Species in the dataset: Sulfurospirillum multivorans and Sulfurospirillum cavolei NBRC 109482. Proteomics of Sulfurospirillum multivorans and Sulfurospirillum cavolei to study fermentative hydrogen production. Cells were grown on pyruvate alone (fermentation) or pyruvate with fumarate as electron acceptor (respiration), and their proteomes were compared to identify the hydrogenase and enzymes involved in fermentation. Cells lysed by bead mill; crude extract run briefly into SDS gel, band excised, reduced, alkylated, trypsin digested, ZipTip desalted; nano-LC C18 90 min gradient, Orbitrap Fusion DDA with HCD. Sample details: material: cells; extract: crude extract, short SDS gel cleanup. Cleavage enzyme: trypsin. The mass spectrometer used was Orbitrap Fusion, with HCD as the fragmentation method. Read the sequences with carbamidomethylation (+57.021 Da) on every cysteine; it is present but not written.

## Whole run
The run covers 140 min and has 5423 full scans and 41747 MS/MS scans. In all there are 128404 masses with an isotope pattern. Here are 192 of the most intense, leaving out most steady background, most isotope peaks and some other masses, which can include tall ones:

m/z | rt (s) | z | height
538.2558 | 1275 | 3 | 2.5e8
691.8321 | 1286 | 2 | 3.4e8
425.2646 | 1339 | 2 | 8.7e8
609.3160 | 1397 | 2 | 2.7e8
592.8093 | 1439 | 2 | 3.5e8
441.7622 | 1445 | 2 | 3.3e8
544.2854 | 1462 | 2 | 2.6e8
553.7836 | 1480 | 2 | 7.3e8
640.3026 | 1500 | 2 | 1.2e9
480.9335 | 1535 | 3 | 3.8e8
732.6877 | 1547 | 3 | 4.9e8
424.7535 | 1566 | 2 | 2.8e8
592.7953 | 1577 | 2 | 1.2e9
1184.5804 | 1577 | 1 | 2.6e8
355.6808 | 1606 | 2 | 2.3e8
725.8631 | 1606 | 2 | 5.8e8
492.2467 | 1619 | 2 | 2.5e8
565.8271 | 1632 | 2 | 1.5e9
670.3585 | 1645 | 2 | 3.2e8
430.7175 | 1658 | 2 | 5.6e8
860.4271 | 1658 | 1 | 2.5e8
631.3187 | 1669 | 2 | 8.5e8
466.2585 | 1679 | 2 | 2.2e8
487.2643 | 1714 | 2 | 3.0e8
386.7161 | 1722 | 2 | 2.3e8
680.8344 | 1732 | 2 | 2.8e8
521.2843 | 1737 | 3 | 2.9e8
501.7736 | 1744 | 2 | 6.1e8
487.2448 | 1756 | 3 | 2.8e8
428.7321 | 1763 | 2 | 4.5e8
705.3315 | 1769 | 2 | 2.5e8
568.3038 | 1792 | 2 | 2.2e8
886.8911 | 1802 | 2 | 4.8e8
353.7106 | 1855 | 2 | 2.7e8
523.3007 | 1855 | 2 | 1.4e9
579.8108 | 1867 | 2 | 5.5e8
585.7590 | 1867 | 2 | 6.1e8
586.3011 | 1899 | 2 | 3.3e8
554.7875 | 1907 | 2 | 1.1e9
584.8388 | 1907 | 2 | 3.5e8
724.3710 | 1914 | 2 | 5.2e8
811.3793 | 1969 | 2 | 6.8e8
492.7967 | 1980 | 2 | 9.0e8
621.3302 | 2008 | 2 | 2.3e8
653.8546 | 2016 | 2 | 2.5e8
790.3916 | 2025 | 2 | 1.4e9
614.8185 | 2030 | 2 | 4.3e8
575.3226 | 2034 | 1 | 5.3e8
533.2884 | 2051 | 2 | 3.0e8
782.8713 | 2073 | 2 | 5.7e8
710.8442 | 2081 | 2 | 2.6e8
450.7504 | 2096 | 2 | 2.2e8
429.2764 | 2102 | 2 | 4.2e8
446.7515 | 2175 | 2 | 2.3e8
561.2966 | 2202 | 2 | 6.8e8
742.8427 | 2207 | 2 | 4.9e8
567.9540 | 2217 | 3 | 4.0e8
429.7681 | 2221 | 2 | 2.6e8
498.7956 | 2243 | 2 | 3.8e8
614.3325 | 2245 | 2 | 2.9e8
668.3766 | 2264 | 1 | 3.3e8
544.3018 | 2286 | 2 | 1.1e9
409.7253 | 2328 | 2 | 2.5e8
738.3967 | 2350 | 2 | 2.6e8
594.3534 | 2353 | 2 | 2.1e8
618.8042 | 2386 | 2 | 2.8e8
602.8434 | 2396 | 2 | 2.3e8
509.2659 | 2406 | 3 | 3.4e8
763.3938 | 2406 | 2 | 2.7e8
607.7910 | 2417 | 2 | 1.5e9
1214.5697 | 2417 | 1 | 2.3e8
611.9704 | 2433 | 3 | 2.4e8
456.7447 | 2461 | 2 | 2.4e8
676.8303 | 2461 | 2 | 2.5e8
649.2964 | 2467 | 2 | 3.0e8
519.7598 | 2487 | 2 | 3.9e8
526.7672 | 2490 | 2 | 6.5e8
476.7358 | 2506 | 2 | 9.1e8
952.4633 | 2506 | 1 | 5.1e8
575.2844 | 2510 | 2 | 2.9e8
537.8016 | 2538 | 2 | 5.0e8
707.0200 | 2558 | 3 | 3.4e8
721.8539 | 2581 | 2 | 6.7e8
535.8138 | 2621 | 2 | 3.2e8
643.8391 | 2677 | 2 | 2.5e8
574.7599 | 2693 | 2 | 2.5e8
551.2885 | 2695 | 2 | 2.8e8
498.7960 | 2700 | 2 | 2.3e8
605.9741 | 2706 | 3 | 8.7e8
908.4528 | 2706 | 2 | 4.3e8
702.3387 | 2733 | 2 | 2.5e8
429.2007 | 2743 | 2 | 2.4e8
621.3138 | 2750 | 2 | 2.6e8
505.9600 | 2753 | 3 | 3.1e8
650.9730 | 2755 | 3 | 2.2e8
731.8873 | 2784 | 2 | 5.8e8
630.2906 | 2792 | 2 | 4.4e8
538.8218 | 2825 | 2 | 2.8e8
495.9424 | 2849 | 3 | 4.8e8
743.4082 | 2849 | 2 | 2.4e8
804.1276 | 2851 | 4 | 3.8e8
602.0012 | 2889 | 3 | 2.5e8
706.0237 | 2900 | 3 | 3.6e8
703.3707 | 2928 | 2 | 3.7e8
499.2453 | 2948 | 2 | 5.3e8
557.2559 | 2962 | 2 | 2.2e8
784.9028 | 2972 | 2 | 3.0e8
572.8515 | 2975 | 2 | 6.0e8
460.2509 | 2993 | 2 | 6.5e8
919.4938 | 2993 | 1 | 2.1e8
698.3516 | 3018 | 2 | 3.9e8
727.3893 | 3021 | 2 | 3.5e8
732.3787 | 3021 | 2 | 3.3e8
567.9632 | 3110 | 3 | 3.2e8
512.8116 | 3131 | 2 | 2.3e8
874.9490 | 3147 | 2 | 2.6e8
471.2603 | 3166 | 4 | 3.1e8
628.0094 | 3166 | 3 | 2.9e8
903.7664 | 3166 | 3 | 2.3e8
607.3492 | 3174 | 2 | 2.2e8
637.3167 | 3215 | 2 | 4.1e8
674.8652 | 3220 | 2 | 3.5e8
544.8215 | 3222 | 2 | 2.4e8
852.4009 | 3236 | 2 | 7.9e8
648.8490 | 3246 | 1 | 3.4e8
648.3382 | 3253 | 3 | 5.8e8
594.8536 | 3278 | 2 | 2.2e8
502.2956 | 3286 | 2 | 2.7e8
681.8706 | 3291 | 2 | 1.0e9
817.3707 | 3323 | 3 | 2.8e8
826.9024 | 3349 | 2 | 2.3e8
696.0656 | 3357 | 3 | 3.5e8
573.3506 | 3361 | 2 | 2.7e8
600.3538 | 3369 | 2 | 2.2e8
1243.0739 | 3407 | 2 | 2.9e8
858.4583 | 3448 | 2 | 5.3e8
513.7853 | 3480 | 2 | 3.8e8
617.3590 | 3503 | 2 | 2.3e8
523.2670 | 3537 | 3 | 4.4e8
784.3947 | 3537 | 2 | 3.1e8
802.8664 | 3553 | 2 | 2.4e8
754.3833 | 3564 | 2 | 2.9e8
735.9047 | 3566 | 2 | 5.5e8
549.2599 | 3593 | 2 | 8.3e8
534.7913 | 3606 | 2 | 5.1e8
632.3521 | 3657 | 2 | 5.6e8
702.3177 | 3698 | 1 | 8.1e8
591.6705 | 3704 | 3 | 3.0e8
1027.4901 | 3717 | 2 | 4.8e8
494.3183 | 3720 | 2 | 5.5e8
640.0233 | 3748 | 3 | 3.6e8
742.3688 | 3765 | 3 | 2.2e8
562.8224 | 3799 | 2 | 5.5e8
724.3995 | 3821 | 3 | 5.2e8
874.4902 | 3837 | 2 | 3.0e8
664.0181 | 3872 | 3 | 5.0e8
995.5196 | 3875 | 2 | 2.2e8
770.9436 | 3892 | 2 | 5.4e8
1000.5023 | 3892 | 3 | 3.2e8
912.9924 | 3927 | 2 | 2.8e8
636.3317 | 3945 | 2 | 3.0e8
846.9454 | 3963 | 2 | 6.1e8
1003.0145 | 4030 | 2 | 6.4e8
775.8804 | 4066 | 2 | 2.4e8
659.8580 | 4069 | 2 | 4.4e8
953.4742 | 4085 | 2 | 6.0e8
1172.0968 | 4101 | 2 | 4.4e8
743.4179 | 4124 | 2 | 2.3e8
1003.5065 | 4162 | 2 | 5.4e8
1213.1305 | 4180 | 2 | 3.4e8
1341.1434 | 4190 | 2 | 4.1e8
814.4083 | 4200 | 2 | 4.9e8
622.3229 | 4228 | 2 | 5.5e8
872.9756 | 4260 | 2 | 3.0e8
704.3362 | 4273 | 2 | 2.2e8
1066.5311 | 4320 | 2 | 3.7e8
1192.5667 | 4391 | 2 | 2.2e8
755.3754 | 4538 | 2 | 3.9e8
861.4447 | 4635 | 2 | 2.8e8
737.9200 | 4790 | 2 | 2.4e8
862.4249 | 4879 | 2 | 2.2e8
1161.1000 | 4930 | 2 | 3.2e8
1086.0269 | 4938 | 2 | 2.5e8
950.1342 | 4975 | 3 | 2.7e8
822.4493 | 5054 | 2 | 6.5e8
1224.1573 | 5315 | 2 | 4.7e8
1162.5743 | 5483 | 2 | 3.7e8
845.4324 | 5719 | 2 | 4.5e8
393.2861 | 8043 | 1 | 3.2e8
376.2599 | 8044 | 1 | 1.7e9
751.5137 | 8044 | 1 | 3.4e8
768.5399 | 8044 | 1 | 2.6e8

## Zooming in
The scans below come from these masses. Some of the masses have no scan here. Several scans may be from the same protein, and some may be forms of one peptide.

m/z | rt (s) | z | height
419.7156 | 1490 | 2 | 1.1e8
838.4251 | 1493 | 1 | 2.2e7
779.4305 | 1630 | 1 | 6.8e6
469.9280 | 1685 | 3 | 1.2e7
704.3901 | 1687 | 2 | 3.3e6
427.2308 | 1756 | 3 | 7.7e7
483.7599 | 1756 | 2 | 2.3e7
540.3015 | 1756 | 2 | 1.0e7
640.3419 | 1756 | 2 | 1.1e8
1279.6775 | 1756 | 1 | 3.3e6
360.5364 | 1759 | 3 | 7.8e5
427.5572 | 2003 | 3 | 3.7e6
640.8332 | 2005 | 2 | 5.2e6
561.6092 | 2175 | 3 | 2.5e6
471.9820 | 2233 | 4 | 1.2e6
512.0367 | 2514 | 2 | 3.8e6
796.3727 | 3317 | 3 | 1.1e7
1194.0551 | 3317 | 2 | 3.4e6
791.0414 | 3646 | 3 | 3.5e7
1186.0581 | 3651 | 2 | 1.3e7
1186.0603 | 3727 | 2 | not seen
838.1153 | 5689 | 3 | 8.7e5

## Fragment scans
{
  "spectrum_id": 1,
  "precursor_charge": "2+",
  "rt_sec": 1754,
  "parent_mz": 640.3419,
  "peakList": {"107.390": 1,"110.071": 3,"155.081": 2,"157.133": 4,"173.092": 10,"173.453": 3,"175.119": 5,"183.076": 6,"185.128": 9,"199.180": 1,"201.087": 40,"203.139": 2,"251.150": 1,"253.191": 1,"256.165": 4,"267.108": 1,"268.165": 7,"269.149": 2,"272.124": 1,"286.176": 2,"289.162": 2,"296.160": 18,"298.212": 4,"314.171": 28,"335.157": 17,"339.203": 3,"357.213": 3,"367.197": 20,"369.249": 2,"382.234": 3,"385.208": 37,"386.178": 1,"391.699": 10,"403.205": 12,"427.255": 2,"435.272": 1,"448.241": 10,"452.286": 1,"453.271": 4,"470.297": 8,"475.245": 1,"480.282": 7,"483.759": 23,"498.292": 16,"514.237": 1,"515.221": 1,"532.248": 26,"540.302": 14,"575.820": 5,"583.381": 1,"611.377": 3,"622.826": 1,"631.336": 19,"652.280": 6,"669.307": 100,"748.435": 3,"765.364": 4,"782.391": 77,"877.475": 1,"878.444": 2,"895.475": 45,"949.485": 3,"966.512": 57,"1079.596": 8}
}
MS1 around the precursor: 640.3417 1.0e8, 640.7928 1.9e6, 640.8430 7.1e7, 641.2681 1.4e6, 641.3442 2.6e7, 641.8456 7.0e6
Peak identities: 669.307 y5 | 782.391 y6 | 966.512 y8 | 895.475 y7 | 201.087 b2 | 385.208 b4 | 314.171 b3 | 532.248 y4 | 483.759 y8++ | 367.197 b4-H2O | 631.336 precursor-H2O++ | 296.160 b3-H2O | 335.157 y5++ | 498.292 b5 | 540.302 y9++ | 403.205 y3 | 173.092 a2 | 448.241 y7++ | 391.699 y6++ | 185.128 AI internal | 1079.596 y9 | 470.297 a5 | 480.282 b5-H2O | 183.076 b2-H2O | 652.280 y5-NH3 | 575.820 y10++ | 175.119 y1 | 157.133 AI-CO internal | 298.212 IAL internal | 256.165 AIA internal | 765.364 y6-NH3 | 357.213 a4 | 110.071 immonium H | 949.485 y8-NH3 | 611.377 b6 | 748.435 b7 | 289.162 y2 | 369.249 AIAL internal | 878.444 y7-NH3 | 286.176 a3 | 386.178 y3-NH3 | 514.237 y4-H2O | 251.150 IH internal | 267.108 HE internal | 435.272 ALIH internal | 877.475 b8 | 515.221 y4-NH3 | 583.381 a6 | 475.245 y8-NH3++
Interpretation: EAIALIHENNR [very high]
Protein: Fumarate reductase flavoprotein subunit (frdA, A0AA86AJI6)

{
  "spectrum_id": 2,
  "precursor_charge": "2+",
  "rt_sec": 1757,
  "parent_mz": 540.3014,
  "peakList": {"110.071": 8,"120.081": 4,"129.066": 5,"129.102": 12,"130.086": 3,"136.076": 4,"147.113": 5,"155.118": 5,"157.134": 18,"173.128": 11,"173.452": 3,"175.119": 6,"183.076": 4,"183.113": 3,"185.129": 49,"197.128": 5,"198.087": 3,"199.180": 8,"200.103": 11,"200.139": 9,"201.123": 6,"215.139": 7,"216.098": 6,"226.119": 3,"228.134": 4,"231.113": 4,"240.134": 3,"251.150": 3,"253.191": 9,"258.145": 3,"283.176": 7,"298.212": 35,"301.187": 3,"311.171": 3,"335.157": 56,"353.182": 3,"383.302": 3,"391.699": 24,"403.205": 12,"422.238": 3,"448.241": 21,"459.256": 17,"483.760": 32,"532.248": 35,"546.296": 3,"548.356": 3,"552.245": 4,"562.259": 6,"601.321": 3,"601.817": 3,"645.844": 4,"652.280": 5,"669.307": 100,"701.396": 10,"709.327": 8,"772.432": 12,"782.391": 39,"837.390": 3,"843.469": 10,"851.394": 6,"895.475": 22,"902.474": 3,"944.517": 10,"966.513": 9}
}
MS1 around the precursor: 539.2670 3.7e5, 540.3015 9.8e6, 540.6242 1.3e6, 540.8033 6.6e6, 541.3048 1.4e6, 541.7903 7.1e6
Relative to scan 1, the neutral mass is about 200.08 Da lighter. The two peak together, so the shorter may have broken off the longer in the ion source. Recurring here: scan 1's y5, y5++, y6, y6++, y7, y7++, y8 and y8++. Shifted by that mass: that scan's b4 to 185.129 (b2 here), b5 to 298.212 (b3 here), b7 to 548.356 (b5 here).
Peak identities: 669.307 y5 | 335.157 y5++ | 185.129 b2 | 782.391 y6 | 532.248 y4 | 298.212 b3 | 483.760 y8++ | 391.699 y6++ | 895.475 y7 | 448.241 y7++ | 157.134 a2 | 403.205 y3 | 966.513 y8 | 110.071 immonium H | 175.119 y1 | 652.280 y5-NH3 | 251.150 IH internal | 548.356 b5
Interpretation: IALIHENNR [very high]
Protein: Fumarate reductase flavoprotein subunit (frdA, A0AA86AJI6)

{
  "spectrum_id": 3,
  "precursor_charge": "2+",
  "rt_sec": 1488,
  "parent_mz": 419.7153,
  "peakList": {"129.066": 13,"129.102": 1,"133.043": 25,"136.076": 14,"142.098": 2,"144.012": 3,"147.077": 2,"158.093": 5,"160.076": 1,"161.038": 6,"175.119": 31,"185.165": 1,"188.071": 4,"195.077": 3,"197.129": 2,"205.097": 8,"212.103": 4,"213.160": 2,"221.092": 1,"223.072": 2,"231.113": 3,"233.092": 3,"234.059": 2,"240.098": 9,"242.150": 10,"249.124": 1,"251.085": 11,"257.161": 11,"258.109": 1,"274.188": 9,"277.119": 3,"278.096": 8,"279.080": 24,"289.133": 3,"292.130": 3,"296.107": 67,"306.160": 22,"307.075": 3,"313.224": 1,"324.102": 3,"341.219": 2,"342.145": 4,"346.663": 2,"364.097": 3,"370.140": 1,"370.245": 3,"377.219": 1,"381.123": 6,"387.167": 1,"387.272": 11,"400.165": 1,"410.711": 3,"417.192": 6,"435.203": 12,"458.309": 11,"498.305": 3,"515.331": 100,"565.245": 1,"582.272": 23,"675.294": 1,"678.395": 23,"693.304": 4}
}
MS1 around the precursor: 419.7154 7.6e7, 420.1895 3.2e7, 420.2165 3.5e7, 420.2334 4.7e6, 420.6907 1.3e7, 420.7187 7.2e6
Peak identities: 515.331 y5 | 296.107 a2 | 175.119 y1 | 133.043 a1 | 678.395 y6 | 136.076 immonium Y | 129.066 GA internal | 257.161 y2-NH3 | 387.272 y3 | 458.309 y4 | 242.150 GAI internal | 274.188 y2 | 381.123 b3 | 158.093 y1-NH3 | 324.102 b2 | 498.305 y5-NH3 | 410.711 precursor-H2O++ | 370.245 y3-NH3 | 292.130 YGA internal | 341.219 GAIV internal | 213.160 IV internal | 185.165 IV-CO internal | 221.092 YG internal | 565.245 b5
Interpretation: CYGAIVR [very high]
Protein: Fumarate reductase flavoprotein subunit (frdA, A0AA86AJI6)

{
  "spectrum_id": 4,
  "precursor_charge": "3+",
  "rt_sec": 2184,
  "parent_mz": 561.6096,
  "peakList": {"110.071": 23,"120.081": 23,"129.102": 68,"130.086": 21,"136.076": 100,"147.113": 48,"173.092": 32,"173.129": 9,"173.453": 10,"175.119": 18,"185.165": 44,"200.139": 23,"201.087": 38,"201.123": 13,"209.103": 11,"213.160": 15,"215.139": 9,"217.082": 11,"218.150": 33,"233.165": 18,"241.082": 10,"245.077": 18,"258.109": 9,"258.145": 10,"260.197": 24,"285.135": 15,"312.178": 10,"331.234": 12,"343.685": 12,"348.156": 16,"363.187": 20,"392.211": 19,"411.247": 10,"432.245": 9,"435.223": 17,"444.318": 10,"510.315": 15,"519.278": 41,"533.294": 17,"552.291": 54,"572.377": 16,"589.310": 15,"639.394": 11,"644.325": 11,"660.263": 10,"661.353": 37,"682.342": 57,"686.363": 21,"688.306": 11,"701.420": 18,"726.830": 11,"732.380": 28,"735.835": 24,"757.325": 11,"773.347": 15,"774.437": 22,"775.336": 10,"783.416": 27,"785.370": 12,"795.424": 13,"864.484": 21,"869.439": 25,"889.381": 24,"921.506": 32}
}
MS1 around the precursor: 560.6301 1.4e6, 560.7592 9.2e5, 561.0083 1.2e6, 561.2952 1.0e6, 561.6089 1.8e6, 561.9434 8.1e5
Peak identities: 136.076 immonium Y | 185.165 a2 | 732.380 y6 | 869.439 y7 | 735.835 y12++ | 110.071 immonium H | 175.119 y1 | 435.223 y7++ | 213.160 b2 | 785.370 y13++ | 726.830 y12-H2O++
Interpretation: IVEDEEVHGYIHSR [moderate]
Protein: Fumarate reductase flavoprotein subunit (frdA, A0AA86AJI6), if the peptide is right

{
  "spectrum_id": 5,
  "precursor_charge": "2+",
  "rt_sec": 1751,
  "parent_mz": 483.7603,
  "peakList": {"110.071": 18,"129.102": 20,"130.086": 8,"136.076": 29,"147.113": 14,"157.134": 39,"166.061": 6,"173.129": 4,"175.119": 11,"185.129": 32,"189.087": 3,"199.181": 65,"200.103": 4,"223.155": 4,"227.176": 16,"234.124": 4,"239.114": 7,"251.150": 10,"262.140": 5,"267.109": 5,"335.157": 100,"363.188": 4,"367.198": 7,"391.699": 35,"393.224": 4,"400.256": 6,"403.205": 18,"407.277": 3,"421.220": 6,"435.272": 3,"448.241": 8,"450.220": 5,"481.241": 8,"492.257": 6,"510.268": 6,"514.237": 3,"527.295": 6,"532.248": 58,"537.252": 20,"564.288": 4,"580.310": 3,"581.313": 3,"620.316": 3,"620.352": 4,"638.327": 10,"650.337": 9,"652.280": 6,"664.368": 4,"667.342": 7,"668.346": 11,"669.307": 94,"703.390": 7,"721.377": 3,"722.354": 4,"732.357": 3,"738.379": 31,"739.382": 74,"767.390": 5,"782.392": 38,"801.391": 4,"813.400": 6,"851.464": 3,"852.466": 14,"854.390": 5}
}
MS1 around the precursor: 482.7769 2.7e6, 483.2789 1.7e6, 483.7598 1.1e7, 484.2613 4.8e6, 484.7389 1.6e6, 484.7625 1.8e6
Against scan 2, this peptide measures about 113.08 Da lighter. The two peak together, so the shorter may have broken off the longer in the ion source. Recurring here: that scan's y1, y3, y4, y5, y5++, y6, y6++ and y7++. Shifted by that mass: that scan's b3 to 185.129 (b2 here), b5 to 435.272 (b4 here).
Peak identities: 335.157 y5++ | 669.307 y5 | 199.181 LI-CO internal | 532.248 y4 | 157.134 a2 | 782.392 y6 | 391.699 y6++ | 185.129 b2 | 403.205 y3 | 110.071 immonium H | 227.176 LI internal | 175.119 y1 | 251.150 IH internal | 448.241 y7++ | 239.114 HE-CO internal | 652.280 y5-NH3 | 267.109 HE internal | 223.155 IH-CO internal | 435.272 b4 | 514.237 y4-H2O | 407.277 a4
Interpretation: ALIHENNR [very high]
Protein: Fumarate reductase flavoprotein subunit (frdA, A0AA86AJI6)

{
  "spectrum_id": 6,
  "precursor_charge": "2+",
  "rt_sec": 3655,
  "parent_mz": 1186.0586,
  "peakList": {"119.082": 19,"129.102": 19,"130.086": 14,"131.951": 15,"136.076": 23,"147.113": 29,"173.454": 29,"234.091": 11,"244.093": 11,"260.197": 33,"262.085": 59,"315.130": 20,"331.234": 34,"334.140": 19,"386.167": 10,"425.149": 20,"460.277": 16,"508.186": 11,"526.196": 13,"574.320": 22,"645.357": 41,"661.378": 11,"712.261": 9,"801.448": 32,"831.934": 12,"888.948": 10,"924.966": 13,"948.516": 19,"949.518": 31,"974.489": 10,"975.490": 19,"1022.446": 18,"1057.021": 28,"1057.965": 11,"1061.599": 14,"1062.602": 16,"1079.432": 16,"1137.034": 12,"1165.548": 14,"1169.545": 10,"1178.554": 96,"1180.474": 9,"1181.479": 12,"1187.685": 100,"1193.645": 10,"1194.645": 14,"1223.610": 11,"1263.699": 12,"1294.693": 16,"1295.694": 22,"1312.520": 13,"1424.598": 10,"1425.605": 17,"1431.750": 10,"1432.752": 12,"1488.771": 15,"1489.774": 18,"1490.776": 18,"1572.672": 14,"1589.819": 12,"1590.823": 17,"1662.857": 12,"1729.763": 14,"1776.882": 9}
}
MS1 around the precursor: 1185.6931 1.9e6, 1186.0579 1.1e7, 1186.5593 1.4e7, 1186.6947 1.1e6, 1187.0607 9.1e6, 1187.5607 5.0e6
Peak identities: 262.085 b2 | 645.357 y6 | 331.234 y3 | 260.197 y2 | 801.448 y8 | 147.113 y1 | 136.076 immonium Y | 574.320 y5 | 315.130 ANE internal | 425.149 b3 | 129.102 y1-H2O | 948.516 y9 | 460.277 y4 | 1062.602 y10 isotope | 1061.599 y10 | 130.086 y1-NH3 | 526.196 b4 | 234.091 a2 | 508.186 b4-H2O | 386.167 ANEA internal | 712.261 b6
Interpretation: TCYTADATGHTMLFGVANEALK [very high]
Protein: Fumarate reductase flavoprotein subunit (frdA, A0AA86AJI6)

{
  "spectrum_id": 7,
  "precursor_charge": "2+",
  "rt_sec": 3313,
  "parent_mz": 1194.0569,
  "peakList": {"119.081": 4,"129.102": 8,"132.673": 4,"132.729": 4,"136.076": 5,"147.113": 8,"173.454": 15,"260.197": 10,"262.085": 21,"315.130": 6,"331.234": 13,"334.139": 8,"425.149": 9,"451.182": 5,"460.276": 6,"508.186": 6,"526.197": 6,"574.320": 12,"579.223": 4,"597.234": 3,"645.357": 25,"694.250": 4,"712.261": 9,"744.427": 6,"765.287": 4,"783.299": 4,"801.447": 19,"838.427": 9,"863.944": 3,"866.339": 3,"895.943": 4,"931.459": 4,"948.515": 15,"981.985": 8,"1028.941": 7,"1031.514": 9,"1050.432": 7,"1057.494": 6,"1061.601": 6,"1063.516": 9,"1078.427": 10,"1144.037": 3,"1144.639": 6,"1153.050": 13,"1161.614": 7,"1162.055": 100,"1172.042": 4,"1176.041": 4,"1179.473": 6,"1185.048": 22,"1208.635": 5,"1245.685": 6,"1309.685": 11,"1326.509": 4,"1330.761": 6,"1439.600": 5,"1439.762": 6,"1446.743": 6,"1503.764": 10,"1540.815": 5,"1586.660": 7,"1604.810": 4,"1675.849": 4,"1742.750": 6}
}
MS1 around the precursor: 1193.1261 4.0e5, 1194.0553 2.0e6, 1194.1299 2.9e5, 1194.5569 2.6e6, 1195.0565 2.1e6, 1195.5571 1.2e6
Compared with scan 6, this peptide measures about 16.00 Da heavier. The peaks in common include scan 6's y2, y3, y4, y5, y6, y8, y9 and y10.
Peak identities: 1162.055 precursor-CH4SO++ | 645.357 y6 | 1185.048 precursor-H2O++ | 262.085 b2 | 801.447 y8 | 948.515 y9 | 331.234 y3 | 574.320 y5 | 1309.685 y12 | 260.197 y2 | 1078.427 b10 | 1503.764 y14 | 425.149 b3 | 1031.514 y20-CH4SO++ | 838.427 y16++ | 1063.516 y20++ | 712.261 b6 | 981.985 y19++ | 129.102 y1-H2O | 147.113 y1 | 1050.432 a10 | 1028.941 b19++ | 1586.660 b14 | 1061.601 y10 | 508.186 b4-H2O | 1742.750 b16 | 526.197 b4 | 460.276 y4 | 315.130 ANE internal | 1439.762 y14-CH4SO | 1446.743 y13 | 1245.685 y12-CH4SO | 1179.473 b11 | 744.427 y7 | 1144.639 y11-CH4SO | 136.076 immonium Y | 1208.635 y11 | 1439.600 b13 | 1540.815 y15-CH4SO | 451.182 YTAD internal | 765.287 b7-H2O | 783.299 b7 | 1604.810 y15 | 931.459 y18++ | 1675.849 y16 | 895.943 y17++ | 1326.509 b12 | 579.223 b5-H2O | 694.250 b6-H2O | 863.944 y17-CH4SO++ | 597.234 b5 | 866.339 b8-H2O
Interpretation: TCYTADATGHTM[+15.9949]LFGVANEALK [very high]
Protein: Fumarate reductase flavoprotein subunit (frdA, A0AA86AJI6)

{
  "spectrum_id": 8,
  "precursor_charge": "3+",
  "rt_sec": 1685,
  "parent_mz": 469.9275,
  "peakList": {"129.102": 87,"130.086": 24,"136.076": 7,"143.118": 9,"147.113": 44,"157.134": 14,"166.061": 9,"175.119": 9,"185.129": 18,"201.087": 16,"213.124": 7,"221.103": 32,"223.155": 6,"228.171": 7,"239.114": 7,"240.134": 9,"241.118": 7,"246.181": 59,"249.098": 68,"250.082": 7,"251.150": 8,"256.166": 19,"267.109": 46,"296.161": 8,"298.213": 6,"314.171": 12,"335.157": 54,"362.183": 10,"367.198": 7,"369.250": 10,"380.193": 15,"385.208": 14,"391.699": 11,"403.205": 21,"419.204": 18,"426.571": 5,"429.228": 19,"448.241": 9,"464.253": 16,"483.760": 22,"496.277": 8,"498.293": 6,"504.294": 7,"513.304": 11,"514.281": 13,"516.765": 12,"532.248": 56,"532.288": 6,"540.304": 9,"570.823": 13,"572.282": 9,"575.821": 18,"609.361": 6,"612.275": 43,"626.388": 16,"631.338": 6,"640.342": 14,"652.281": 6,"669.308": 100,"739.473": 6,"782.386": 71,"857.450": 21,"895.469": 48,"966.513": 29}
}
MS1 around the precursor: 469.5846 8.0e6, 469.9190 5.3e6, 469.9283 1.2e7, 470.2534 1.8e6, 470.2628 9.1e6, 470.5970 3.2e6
Relative to scan 1, this peptide measures about 128.09 Da heavier. The peaks in common include that scan's y6, y6++, y7, y7++, y8, y8++, y9++ and y10++. Moved by the same mass: scan 1's b4 to 513.304 (b5 here), b5 to 626.388 (b6 here), b6 to 739.473 (b7 here).
Peak identities: 669.308 y5 | 782.386 y6 | 249.098 HE-H2O internal | 532.248 y4 | 335.157 y5++ | 895.469 y7 | 267.109 HE internal | 966.513 y8 | 483.760 y8++ | 403.205 y3 | 256.166 AIA internal | 575.821 y10++ | 185.129 AI internal | 201.087 EA internal | 626.388 b6 | 464.253 precursor-NH3+++ | 380.193 IHE internal | 640.342 y11++ | 385.208 EAIA internal | 157.134 AI-CO internal | 314.171 EAI internal | 391.699 y6++ | 513.304 b5 | 369.250 AIAL internal | 362.183 IHE-H2O internal | 240.134 b2-H2O | 175.119 y1 | 540.304 y9++ | 448.241 y7++ | 251.150 IH internal | 496.277 b5-NH3 | 296.161 EAI-H2O internal | 213.124 b4-NH3++ | 239.114 HE-CO internal | 241.118 b2-NH3 | 652.281 y5-NH3 | 631.338 y11-H2O++ | 609.361 b6-NH3 | 739.473 b7 | 223.155 IH-CO internal | 298.213 IAL internal
Interpretation: KEAIALIHENNR [very high]
Protein: Fumarate reductase flavoprotein subunit (frdA, A0AA86AJI6)

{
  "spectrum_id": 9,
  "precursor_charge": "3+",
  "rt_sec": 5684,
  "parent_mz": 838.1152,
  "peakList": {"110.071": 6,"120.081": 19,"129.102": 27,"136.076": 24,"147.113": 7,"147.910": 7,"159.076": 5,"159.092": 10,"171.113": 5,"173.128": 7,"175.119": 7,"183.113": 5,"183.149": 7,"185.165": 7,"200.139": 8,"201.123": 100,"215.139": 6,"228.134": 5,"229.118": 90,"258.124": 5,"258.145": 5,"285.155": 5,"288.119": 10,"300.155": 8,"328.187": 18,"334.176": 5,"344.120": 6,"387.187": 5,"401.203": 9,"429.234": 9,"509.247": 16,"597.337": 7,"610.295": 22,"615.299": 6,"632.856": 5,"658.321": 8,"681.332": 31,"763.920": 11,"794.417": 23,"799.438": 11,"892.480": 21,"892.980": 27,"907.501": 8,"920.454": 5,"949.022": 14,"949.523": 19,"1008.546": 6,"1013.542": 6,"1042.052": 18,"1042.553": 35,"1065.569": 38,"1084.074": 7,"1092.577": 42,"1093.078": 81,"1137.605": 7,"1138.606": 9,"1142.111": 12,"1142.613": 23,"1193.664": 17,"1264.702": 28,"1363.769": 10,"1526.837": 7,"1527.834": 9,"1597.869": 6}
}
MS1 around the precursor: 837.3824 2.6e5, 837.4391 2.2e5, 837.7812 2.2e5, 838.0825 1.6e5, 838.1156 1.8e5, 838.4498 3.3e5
Peak identities: 201.123 a2 | 229.118 b2 | 1093.078 y21++ isotope | 1092.577 y21++ | 1065.569 y11 | 1042.553 y20++ isotope | 681.332 y7 | 1264.702 y13 | 892.980 y17++ isotope | 136.076 immonium Y | 794.417 y8 | 1142.613 y22++ isotope | 610.295 y6 | 892.480 y17++ | 949.523 y18++ isotope | 328.187 b3 | 1042.052 y20++ | 1193.664 y12 | 509.247 y5 | 949.022 y18++ | 1142.111 y22++ | 799.438 y16++ | 763.920 y15++ | 288.119 TGE internal | 1363.769 y14 | 159.092 immonium W | 429.234 b4 | 401.203 TGEL internal | 1527.834 y15 isotope | 200.139 AK internal | 300.155 GEL internal | 907.501 y9 | 597.337 y12++ | 1526.837 y15 | 175.119 y1 | 1597.869 y16 | 1008.546 y10 | 615.299 b6 | 1013.542 y19++ | 215.139 TL internal | 387.187 VTGE internal | 171.113 VA internal | 258.124 WA internal | 334.176 AYV internal | 258.145 VTG internal | 632.856 y13++ | 159.076 TG internal
Interpretation: DLVTGELWAYVAKGTLIATGGYGR selected as M+1 [very high]
Protein: Fumarate reductase flavoprotein subunit (frdA, A0AA86AJI6)

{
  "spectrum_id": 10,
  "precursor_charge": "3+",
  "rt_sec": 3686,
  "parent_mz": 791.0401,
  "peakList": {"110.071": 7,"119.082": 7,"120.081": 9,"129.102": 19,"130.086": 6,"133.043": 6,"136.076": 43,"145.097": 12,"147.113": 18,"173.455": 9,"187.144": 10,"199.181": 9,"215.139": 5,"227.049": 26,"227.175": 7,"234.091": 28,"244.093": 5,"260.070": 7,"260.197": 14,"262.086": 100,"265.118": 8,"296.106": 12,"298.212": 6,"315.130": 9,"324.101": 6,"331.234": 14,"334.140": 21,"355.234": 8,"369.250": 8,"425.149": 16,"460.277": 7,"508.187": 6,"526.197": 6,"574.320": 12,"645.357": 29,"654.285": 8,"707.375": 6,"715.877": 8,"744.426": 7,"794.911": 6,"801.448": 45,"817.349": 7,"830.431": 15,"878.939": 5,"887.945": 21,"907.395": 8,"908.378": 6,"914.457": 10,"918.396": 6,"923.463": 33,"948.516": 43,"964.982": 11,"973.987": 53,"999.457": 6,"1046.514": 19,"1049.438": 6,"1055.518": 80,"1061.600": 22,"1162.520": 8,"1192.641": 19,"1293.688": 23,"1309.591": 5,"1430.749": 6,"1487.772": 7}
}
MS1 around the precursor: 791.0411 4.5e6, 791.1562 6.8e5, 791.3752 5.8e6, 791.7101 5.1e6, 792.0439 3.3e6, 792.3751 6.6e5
Same neutral mass as scan 6, at another charge. Recurring here: scan 6's y2, y3, y4, y5, y6, y8, y9 and y10.
Peak identities: 262.086 b2 | 1055.518 y20++ | 973.987 y19++ | 801.448 y8 | 136.076 immonium Y | 948.516 y9 | 923.463 y18++ | 645.357 y6 | 234.091 a2 | 1293.688 y12 | 1061.600 y10 | 887.945 y17++ | 1192.641 y11 | 1046.514 y20-H2O++ | 129.102 y1-H2O | 147.113 y1 | 425.149 b3 | 830.431 y16++ | 331.234 y3 | 260.197 y2 | 296.106 CY-CO internal | 574.320 y5 | 964.982 y19-H2O++ | 914.457 y18-H2O++ | 315.130 ANE internal | 120.081 immonium F | 265.118 YT internal | 715.877 y13++ | 744.426 y7 | 110.071 immonium H | 1487.772 y14 | 460.277 y4 | 130.086 y1-NH3 | 794.911 y15++ | 526.197 b4 | 133.043 immonium C(cam) | 1430.749 y13 | 324.101 CY internal | 508.187 b4-H2O | 244.093 NE internal | 878.939 y17-H2O++
Interpretation: TCYTADATGHTMLFGVANEALK [very high]
Protein: Fumarate reductase flavoprotein subunit (frdA, A0AA86AJI6)

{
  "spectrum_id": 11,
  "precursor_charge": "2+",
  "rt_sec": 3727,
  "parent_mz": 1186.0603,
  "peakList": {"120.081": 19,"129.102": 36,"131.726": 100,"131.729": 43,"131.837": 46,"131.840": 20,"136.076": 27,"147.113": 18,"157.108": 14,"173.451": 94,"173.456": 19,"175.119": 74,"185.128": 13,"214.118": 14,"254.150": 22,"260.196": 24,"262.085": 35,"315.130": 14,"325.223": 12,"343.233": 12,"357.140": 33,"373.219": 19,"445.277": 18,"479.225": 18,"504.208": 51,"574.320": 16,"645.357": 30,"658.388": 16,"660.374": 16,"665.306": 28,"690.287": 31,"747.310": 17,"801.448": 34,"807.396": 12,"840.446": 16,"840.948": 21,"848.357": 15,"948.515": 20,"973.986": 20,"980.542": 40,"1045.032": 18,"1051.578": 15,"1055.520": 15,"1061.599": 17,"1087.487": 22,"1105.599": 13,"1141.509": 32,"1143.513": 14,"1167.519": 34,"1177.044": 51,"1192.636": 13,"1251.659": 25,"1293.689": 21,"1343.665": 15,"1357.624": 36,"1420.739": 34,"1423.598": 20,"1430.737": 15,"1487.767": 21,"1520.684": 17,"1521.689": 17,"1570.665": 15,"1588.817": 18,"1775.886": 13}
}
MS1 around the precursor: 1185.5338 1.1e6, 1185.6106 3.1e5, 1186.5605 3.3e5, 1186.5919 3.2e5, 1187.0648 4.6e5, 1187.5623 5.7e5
The same precursor as scan 6. The peaks in common include that scan's b2, y1, y2, y5, y6, y8, y9 and y10.
Peak identities: 1177.044 precursor-H2O++ | 129.102 y1-H2O | 262.085 b2 | 801.448 y8 | 645.357 y6 | 136.076 immonium Y | 260.196 y2 | 1487.767 y14 | 1293.689 y12 | 1423.598 b13 | 973.986 y19++ | 948.515 y9 | 120.081 immonium F | 1588.817 y15 | 147.113 y1 | 1061.599 y10 | 574.320 y5 | 1570.665 b14 | 1430.737 y13 | 1055.520 y20++ | 315.130 ANE internal | 1192.636 y11
Interpretation: TCYTADATGHTMLFGVANEALK [very high]
Protein: Fumarate reductase flavoprotein subunit (frdA, A0AA86AJI6)

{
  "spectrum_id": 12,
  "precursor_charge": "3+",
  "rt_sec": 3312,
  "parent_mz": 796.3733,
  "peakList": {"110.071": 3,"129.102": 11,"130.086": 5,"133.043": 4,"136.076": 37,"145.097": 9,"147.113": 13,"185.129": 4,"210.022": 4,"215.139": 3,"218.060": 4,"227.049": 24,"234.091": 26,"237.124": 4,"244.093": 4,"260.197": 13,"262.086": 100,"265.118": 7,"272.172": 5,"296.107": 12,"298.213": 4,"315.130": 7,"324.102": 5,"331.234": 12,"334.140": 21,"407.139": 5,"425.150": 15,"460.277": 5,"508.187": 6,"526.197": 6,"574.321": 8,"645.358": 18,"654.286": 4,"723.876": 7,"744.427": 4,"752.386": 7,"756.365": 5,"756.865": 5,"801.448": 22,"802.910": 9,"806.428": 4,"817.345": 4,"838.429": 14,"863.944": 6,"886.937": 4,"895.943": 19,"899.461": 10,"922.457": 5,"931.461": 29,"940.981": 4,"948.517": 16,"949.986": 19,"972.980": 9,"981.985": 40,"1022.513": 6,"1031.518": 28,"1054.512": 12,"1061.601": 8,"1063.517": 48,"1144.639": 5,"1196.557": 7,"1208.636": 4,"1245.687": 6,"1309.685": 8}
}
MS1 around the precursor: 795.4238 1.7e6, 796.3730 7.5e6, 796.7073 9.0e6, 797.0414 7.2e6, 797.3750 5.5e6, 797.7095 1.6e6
The same neutral mass as scan 7, in a different charge state and at about the same time. Shared peaks include scan 7's y10, y11, y12, y16++, y17++, y18++, y19++ and y20++.
Peak identities: 262.086 b2 | 1063.517 y20++ | 981.985 y19++ | 136.076 immonium Y | 931.461 y18++ | 1031.518 y20-CH4SO++ | 234.091 a2 | 801.448 y8 | 895.943 y17++ | 949.986 y19-CH4SO++ | 645.358 y6 | 948.517 y9 | 425.150 b3 | 838.429 y16++ | 147.113 y1 | 260.197 y2 | 296.107 CY-CO internal | 331.234 y3 | 1054.512 y20-H2O++ | 129.102 y1-H2O | 899.461 y18-CH4SO++ | 972.980 y19-H2O++ | 802.910 y15++ | 1309.685 y12 | 574.321 y5 | 1061.601 y10 | 315.130 ANE internal | 265.118 YT internal | 723.876 y13++ | 752.386 y14++ | 508.187 b4-H2O | 863.944 y17-CH4SO++ | 526.197 b4 | 1245.687 y12-CH4SO | 324.102 CY internal | 130.086 y1-NH3 | 407.139 b3-H2O | 922.457 y18-H2O++ | 1144.639 y11-CH4SO | 460.277 y4 | 185.129 AL internal | 1208.636 y11 | 806.428 y16-CH4SO++ | 244.093 NE internal | 744.427 y7 | 237.124 YT-CO internal | 886.937 y17-H2O++ | 133.043 immonium C(cam) | 110.071 immonium H
Interpretation: TCYTADATGHTM[+15.9949]LFGVANEALK [very high]
Protein: Fumarate reductase flavoprotein subunit (frdA, A0AA86AJI6)

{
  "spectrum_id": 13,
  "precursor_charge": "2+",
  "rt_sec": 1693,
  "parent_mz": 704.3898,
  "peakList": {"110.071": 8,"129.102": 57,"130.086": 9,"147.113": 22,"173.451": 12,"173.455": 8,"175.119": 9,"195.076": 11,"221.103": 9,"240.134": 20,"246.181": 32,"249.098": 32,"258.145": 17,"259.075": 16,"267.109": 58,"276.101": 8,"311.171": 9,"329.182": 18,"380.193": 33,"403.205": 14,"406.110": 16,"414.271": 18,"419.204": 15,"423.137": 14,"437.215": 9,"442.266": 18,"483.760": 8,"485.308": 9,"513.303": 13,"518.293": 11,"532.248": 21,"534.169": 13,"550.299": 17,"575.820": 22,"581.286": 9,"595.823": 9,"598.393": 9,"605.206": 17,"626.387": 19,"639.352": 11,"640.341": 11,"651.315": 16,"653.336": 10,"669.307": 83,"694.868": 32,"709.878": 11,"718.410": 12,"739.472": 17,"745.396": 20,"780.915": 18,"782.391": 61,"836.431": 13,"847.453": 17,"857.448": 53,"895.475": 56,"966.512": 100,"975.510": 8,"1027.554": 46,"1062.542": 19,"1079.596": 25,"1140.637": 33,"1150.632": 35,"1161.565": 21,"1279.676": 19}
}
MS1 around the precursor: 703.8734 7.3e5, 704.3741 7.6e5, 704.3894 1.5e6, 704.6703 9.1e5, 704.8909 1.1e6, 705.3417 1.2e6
Same neutral mass as scan 8, at another charge and at about the same time. Recurring here: that scan's y4, y5, y6, y7, y8, y8++, y10++ and y11++.
Peak identities: 966.512 y8 | 669.307 y5 | 782.391 y6 | 267.109 HE internal | 895.475 y7 | 1150.632 y10 | 380.193 IHE internal | 249.098 HE-H2O internal | 1079.596 y9 | 575.820 y10++ | 532.248 y4 | 240.134 b2-H2O | 1279.676 y11 | 626.387 b6 | 329.182 b3 | 442.266 b4 | 414.271 a4 | 739.472 b7 | 258.145 b2 | 403.205 y3 | 513.303 b5 | 640.341 y11++ | 311.171 b3-H2O | 485.308 a5 | 175.119 y1 | 598.393 a6 | 110.071 immonium H | 483.760 y8++
Interpretation: KEAIALIHENNR [very high]
Protein: Fumarate reductase flavoprotein subunit (frdA, A0AA86AJI6)
Apparently also in the isolation window: EM[+15.9949]M[+15.9949]QAAIDKSQETVNGTVK, 3+, precursor 704.67. Ions: 147.113 y1 | 246.181 y2 | 518.293 y5 | 718.410 y7 | 847.453 y8 | 975.510 y9 | 1062.542 y10

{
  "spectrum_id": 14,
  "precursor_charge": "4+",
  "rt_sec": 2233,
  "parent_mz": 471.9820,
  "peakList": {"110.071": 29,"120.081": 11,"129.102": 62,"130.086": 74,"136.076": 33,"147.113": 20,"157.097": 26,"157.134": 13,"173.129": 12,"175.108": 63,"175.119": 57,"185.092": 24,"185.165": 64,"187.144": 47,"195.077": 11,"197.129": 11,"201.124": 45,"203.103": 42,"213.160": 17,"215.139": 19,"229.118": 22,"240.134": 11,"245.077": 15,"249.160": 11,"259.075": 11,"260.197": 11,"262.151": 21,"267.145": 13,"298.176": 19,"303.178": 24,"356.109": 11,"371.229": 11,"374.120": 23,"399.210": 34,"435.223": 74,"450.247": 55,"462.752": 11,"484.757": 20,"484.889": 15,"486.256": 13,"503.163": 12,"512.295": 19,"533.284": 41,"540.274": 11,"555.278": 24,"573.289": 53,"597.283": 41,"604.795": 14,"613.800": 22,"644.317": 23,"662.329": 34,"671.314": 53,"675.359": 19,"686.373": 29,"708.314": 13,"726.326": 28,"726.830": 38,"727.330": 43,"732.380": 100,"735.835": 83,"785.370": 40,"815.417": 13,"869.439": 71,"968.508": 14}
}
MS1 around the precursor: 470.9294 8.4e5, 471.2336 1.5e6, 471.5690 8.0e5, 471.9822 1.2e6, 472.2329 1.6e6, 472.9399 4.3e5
Peak identities: 732.380 y6 | 735.835 y12++ | 435.223 y7++ | 869.439 y7 | 185.165 IV-CO internal | 175.108 a2 | 175.119 y1 | 671.314 y11++ | 187.144 TI-CO internal | 201.124 VE-CO internal | 727.330 y12-H2O++ isotope | 203.103 b2 | 785.370 y13++ | 726.830 y12-H2O++ | 399.210 y3 | 136.076 immonium Y | 110.071 immonium H | 185.092 b2-H2O | 374.120 EDE internal | 229.118 VE internal | 613.800 y10++ | 262.151 y2 | 484.757 y8++ | 215.139 TI internal | 298.176 b3-H2O | 512.295 y4 | 675.359 y5 | 213.160 IV internal | 245.077 ED internal | 604.795 y10-H2O++ | 968.508 y8 | 503.163 EDEE internal | 540.274 y9-H2O++ | 197.129 TI-H2O internal | 356.109 EDE-H2O internal
Interpretation: TTIVEDEEVHGYIHSR [very high]
Protein: Fumarate reductase flavoprotein subunit (frdA, A0AA86AJI6)

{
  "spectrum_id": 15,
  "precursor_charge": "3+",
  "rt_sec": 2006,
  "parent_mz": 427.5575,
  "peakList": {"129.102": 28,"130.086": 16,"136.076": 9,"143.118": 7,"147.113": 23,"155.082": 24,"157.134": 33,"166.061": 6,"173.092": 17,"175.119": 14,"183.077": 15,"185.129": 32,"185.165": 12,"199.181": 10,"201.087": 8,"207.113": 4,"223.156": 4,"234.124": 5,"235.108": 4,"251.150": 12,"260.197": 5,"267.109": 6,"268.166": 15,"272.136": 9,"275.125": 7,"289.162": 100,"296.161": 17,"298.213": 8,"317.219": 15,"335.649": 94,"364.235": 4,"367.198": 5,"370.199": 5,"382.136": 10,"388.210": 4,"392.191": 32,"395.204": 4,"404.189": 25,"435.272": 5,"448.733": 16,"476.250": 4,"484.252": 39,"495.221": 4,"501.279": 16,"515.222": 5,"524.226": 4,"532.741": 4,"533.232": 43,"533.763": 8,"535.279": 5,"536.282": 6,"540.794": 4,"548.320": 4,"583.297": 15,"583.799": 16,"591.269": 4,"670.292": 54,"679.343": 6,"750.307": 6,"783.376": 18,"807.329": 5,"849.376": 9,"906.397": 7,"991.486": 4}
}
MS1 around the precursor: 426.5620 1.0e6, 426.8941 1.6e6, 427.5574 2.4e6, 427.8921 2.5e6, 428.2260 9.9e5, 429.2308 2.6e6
Compared with scan 1, the neutral mass is about 0.98 Da heavier. The peaks in common include that scan's b2, y1 and y2. Moved by the same mass, divided by the ion's charge: that scan's y3 to 404.189, y4 to 533.232, y5 to 670.292, y5++ to 335.649, y6 to 783.376.
Peak identities: 289.162 y2 | 335.649 y5++ | 670.292 y5 | 533.232 y4 | 484.252 y8++ | 157.134 AI-CO internal | 392.191 y6++ | 185.129 AI internal | 404.189 y3 | 783.376 y6 | 296.161 b3-H2O | 173.092 a2 | 448.733 y7++ | 183.077 b2-H2O | 175.119 y1 | 251.150 IH internal | 382.136 HEN[+0.9840] internal | 272.136 y2-NH3 | 298.213 IAL internal | 201.087 b2 | 267.109 HE internal | 435.272 ALIH internal | 515.222 y4-H2O | 367.198 b4-H2O | 364.235 LIH internal | 495.221 IHEN[+0.9840] internal | 223.156 IH-CO internal | 540.794 y9++
Interpretation: EAIALIHEN[+0.9840]NR [very high]
Protein: Fumarate reductase flavoprotein subunit (frdA, A0AA86AJI6)

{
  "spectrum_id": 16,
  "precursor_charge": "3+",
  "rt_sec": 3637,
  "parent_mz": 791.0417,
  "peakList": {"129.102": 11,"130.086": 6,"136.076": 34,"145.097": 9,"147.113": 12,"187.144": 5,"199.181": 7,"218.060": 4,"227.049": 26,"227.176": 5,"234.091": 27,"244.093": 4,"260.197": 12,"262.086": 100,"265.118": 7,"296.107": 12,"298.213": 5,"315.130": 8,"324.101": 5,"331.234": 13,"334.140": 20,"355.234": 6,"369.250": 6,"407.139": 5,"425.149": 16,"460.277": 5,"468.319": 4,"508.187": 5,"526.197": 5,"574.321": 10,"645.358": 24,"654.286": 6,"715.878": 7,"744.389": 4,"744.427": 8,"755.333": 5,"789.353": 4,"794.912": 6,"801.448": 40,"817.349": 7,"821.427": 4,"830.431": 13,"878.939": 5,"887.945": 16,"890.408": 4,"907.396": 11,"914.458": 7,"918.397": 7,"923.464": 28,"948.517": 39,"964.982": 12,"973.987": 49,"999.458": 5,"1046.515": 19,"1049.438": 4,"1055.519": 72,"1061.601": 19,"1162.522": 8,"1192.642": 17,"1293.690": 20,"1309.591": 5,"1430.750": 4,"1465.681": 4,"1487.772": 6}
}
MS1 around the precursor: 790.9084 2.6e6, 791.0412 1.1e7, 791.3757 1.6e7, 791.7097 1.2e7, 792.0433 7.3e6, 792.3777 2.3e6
The same neutral mass as scan 6, at another charge and at about the same time. Recurring here: that scan's y2, y3, y4, y5, y6, y8, y9 and y10.
Peak identities: 262.086 b2 | 1055.519 y20++ | 973.987 y19++ | 801.448 y8 | 948.517 y9 | 136.076 immonium Y | 923.464 y18++ | 234.091 a2 | 645.358 y6 | 1293.690 y12 | 1061.601 y10 | 1046.515 y20-H2O++ | 1192.642 y11 | 887.945 y17++ | 425.149 b3 | 331.234 y3 | 830.431 y16++ | 147.113 y1 | 964.982 y19-H2O++ | 260.197 y2 | 296.107 CY-CO internal | 129.102 y1-H2O | 574.321 y5 | 315.130 ANE internal | 744.427 y7 | 715.878 y13++ | 914.458 y18-H2O++ | 265.118 YT internal | 794.912 y15++ | 1487.772 y14 | 130.086 y1-NH3 | 508.187 b4-H2O | 878.939 y17-H2O++ | 526.197 b4 | 460.277 y4 | 407.139 b3-H2O | 324.101 CY internal | 821.427 y16-H2O++ | 244.093 NE internal | 1430.750 y13 | 744.389 y14++
Interpretation: TCYTADATGHTMLFGVANEALK [very high]
Protein: Fumarate reductase flavoprotein subunit (frdA, A0AA86AJI6)
Apparently also in the isolation window: LLAAVPAINDM[+15.9949]ATIKGEQISSIGSQEMNNK, 4+, precursor 790.66. Ions: 227.176 b2 | 298.213 b3 | 369.250 b4 | 468.319 b5 | 907.396 y8

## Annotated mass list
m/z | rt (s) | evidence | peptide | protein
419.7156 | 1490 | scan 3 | CYGAIVR | frdA
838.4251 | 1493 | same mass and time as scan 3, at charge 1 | CYGAIVR | frdA
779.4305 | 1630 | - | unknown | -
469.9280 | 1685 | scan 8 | KEAIALIHENNR | frdA
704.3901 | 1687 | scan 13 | KEAIALIHENNR | frdA
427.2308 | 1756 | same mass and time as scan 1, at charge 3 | EAIALIHENNR | frdA
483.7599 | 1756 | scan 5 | ALIHENNR | frdA
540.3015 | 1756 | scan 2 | IALIHENNR | frdA
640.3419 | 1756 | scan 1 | EAIALIHENNR | frdA
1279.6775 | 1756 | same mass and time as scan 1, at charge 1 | EAIALIHENNR | frdA
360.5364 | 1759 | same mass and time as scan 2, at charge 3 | IALIHENNR | frdA
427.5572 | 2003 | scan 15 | EAIALIHEN[+0.9840]NR | frdA
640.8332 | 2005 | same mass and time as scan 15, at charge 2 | EAIALIHEN[+0.9840]NR | frdA
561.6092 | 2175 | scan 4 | IVEDEEVHGYIHSR (uncertain) | frdA, if the peptide is right
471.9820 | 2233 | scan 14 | TTIVEDEEVHGYIHSR | frdA
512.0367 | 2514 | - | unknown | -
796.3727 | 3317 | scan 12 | TCYTADATGHTM[+15.9949]LFGVANEALK | frdA
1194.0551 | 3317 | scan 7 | TCYTADATGHTM[+15.9949]LFGVANEALK | frdA
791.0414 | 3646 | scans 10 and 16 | TCYTADATGHTMLFGVANEALK | frdA
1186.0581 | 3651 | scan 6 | TCYTADATGHTMLFGVANEALK | frdA
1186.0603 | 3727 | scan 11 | TCYTADATGHTMLFGVANEALK | frdA
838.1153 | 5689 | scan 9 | DLVTGELWAYVAKGTLIATGGYGR selected as M+1 | frdA

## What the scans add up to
- Scans 1, 2, 3, 5, 6, 7, 8, 9, 10, 11, 12, 13, 14, 15 and 16: 8 peptides of Fumarate reductase flavoprotein subunit (frdA, A0AA86AJI6). These scans cover residues 124-139, 149-170 and 179-221 of its 661 residues. Scan 4 may belong here too.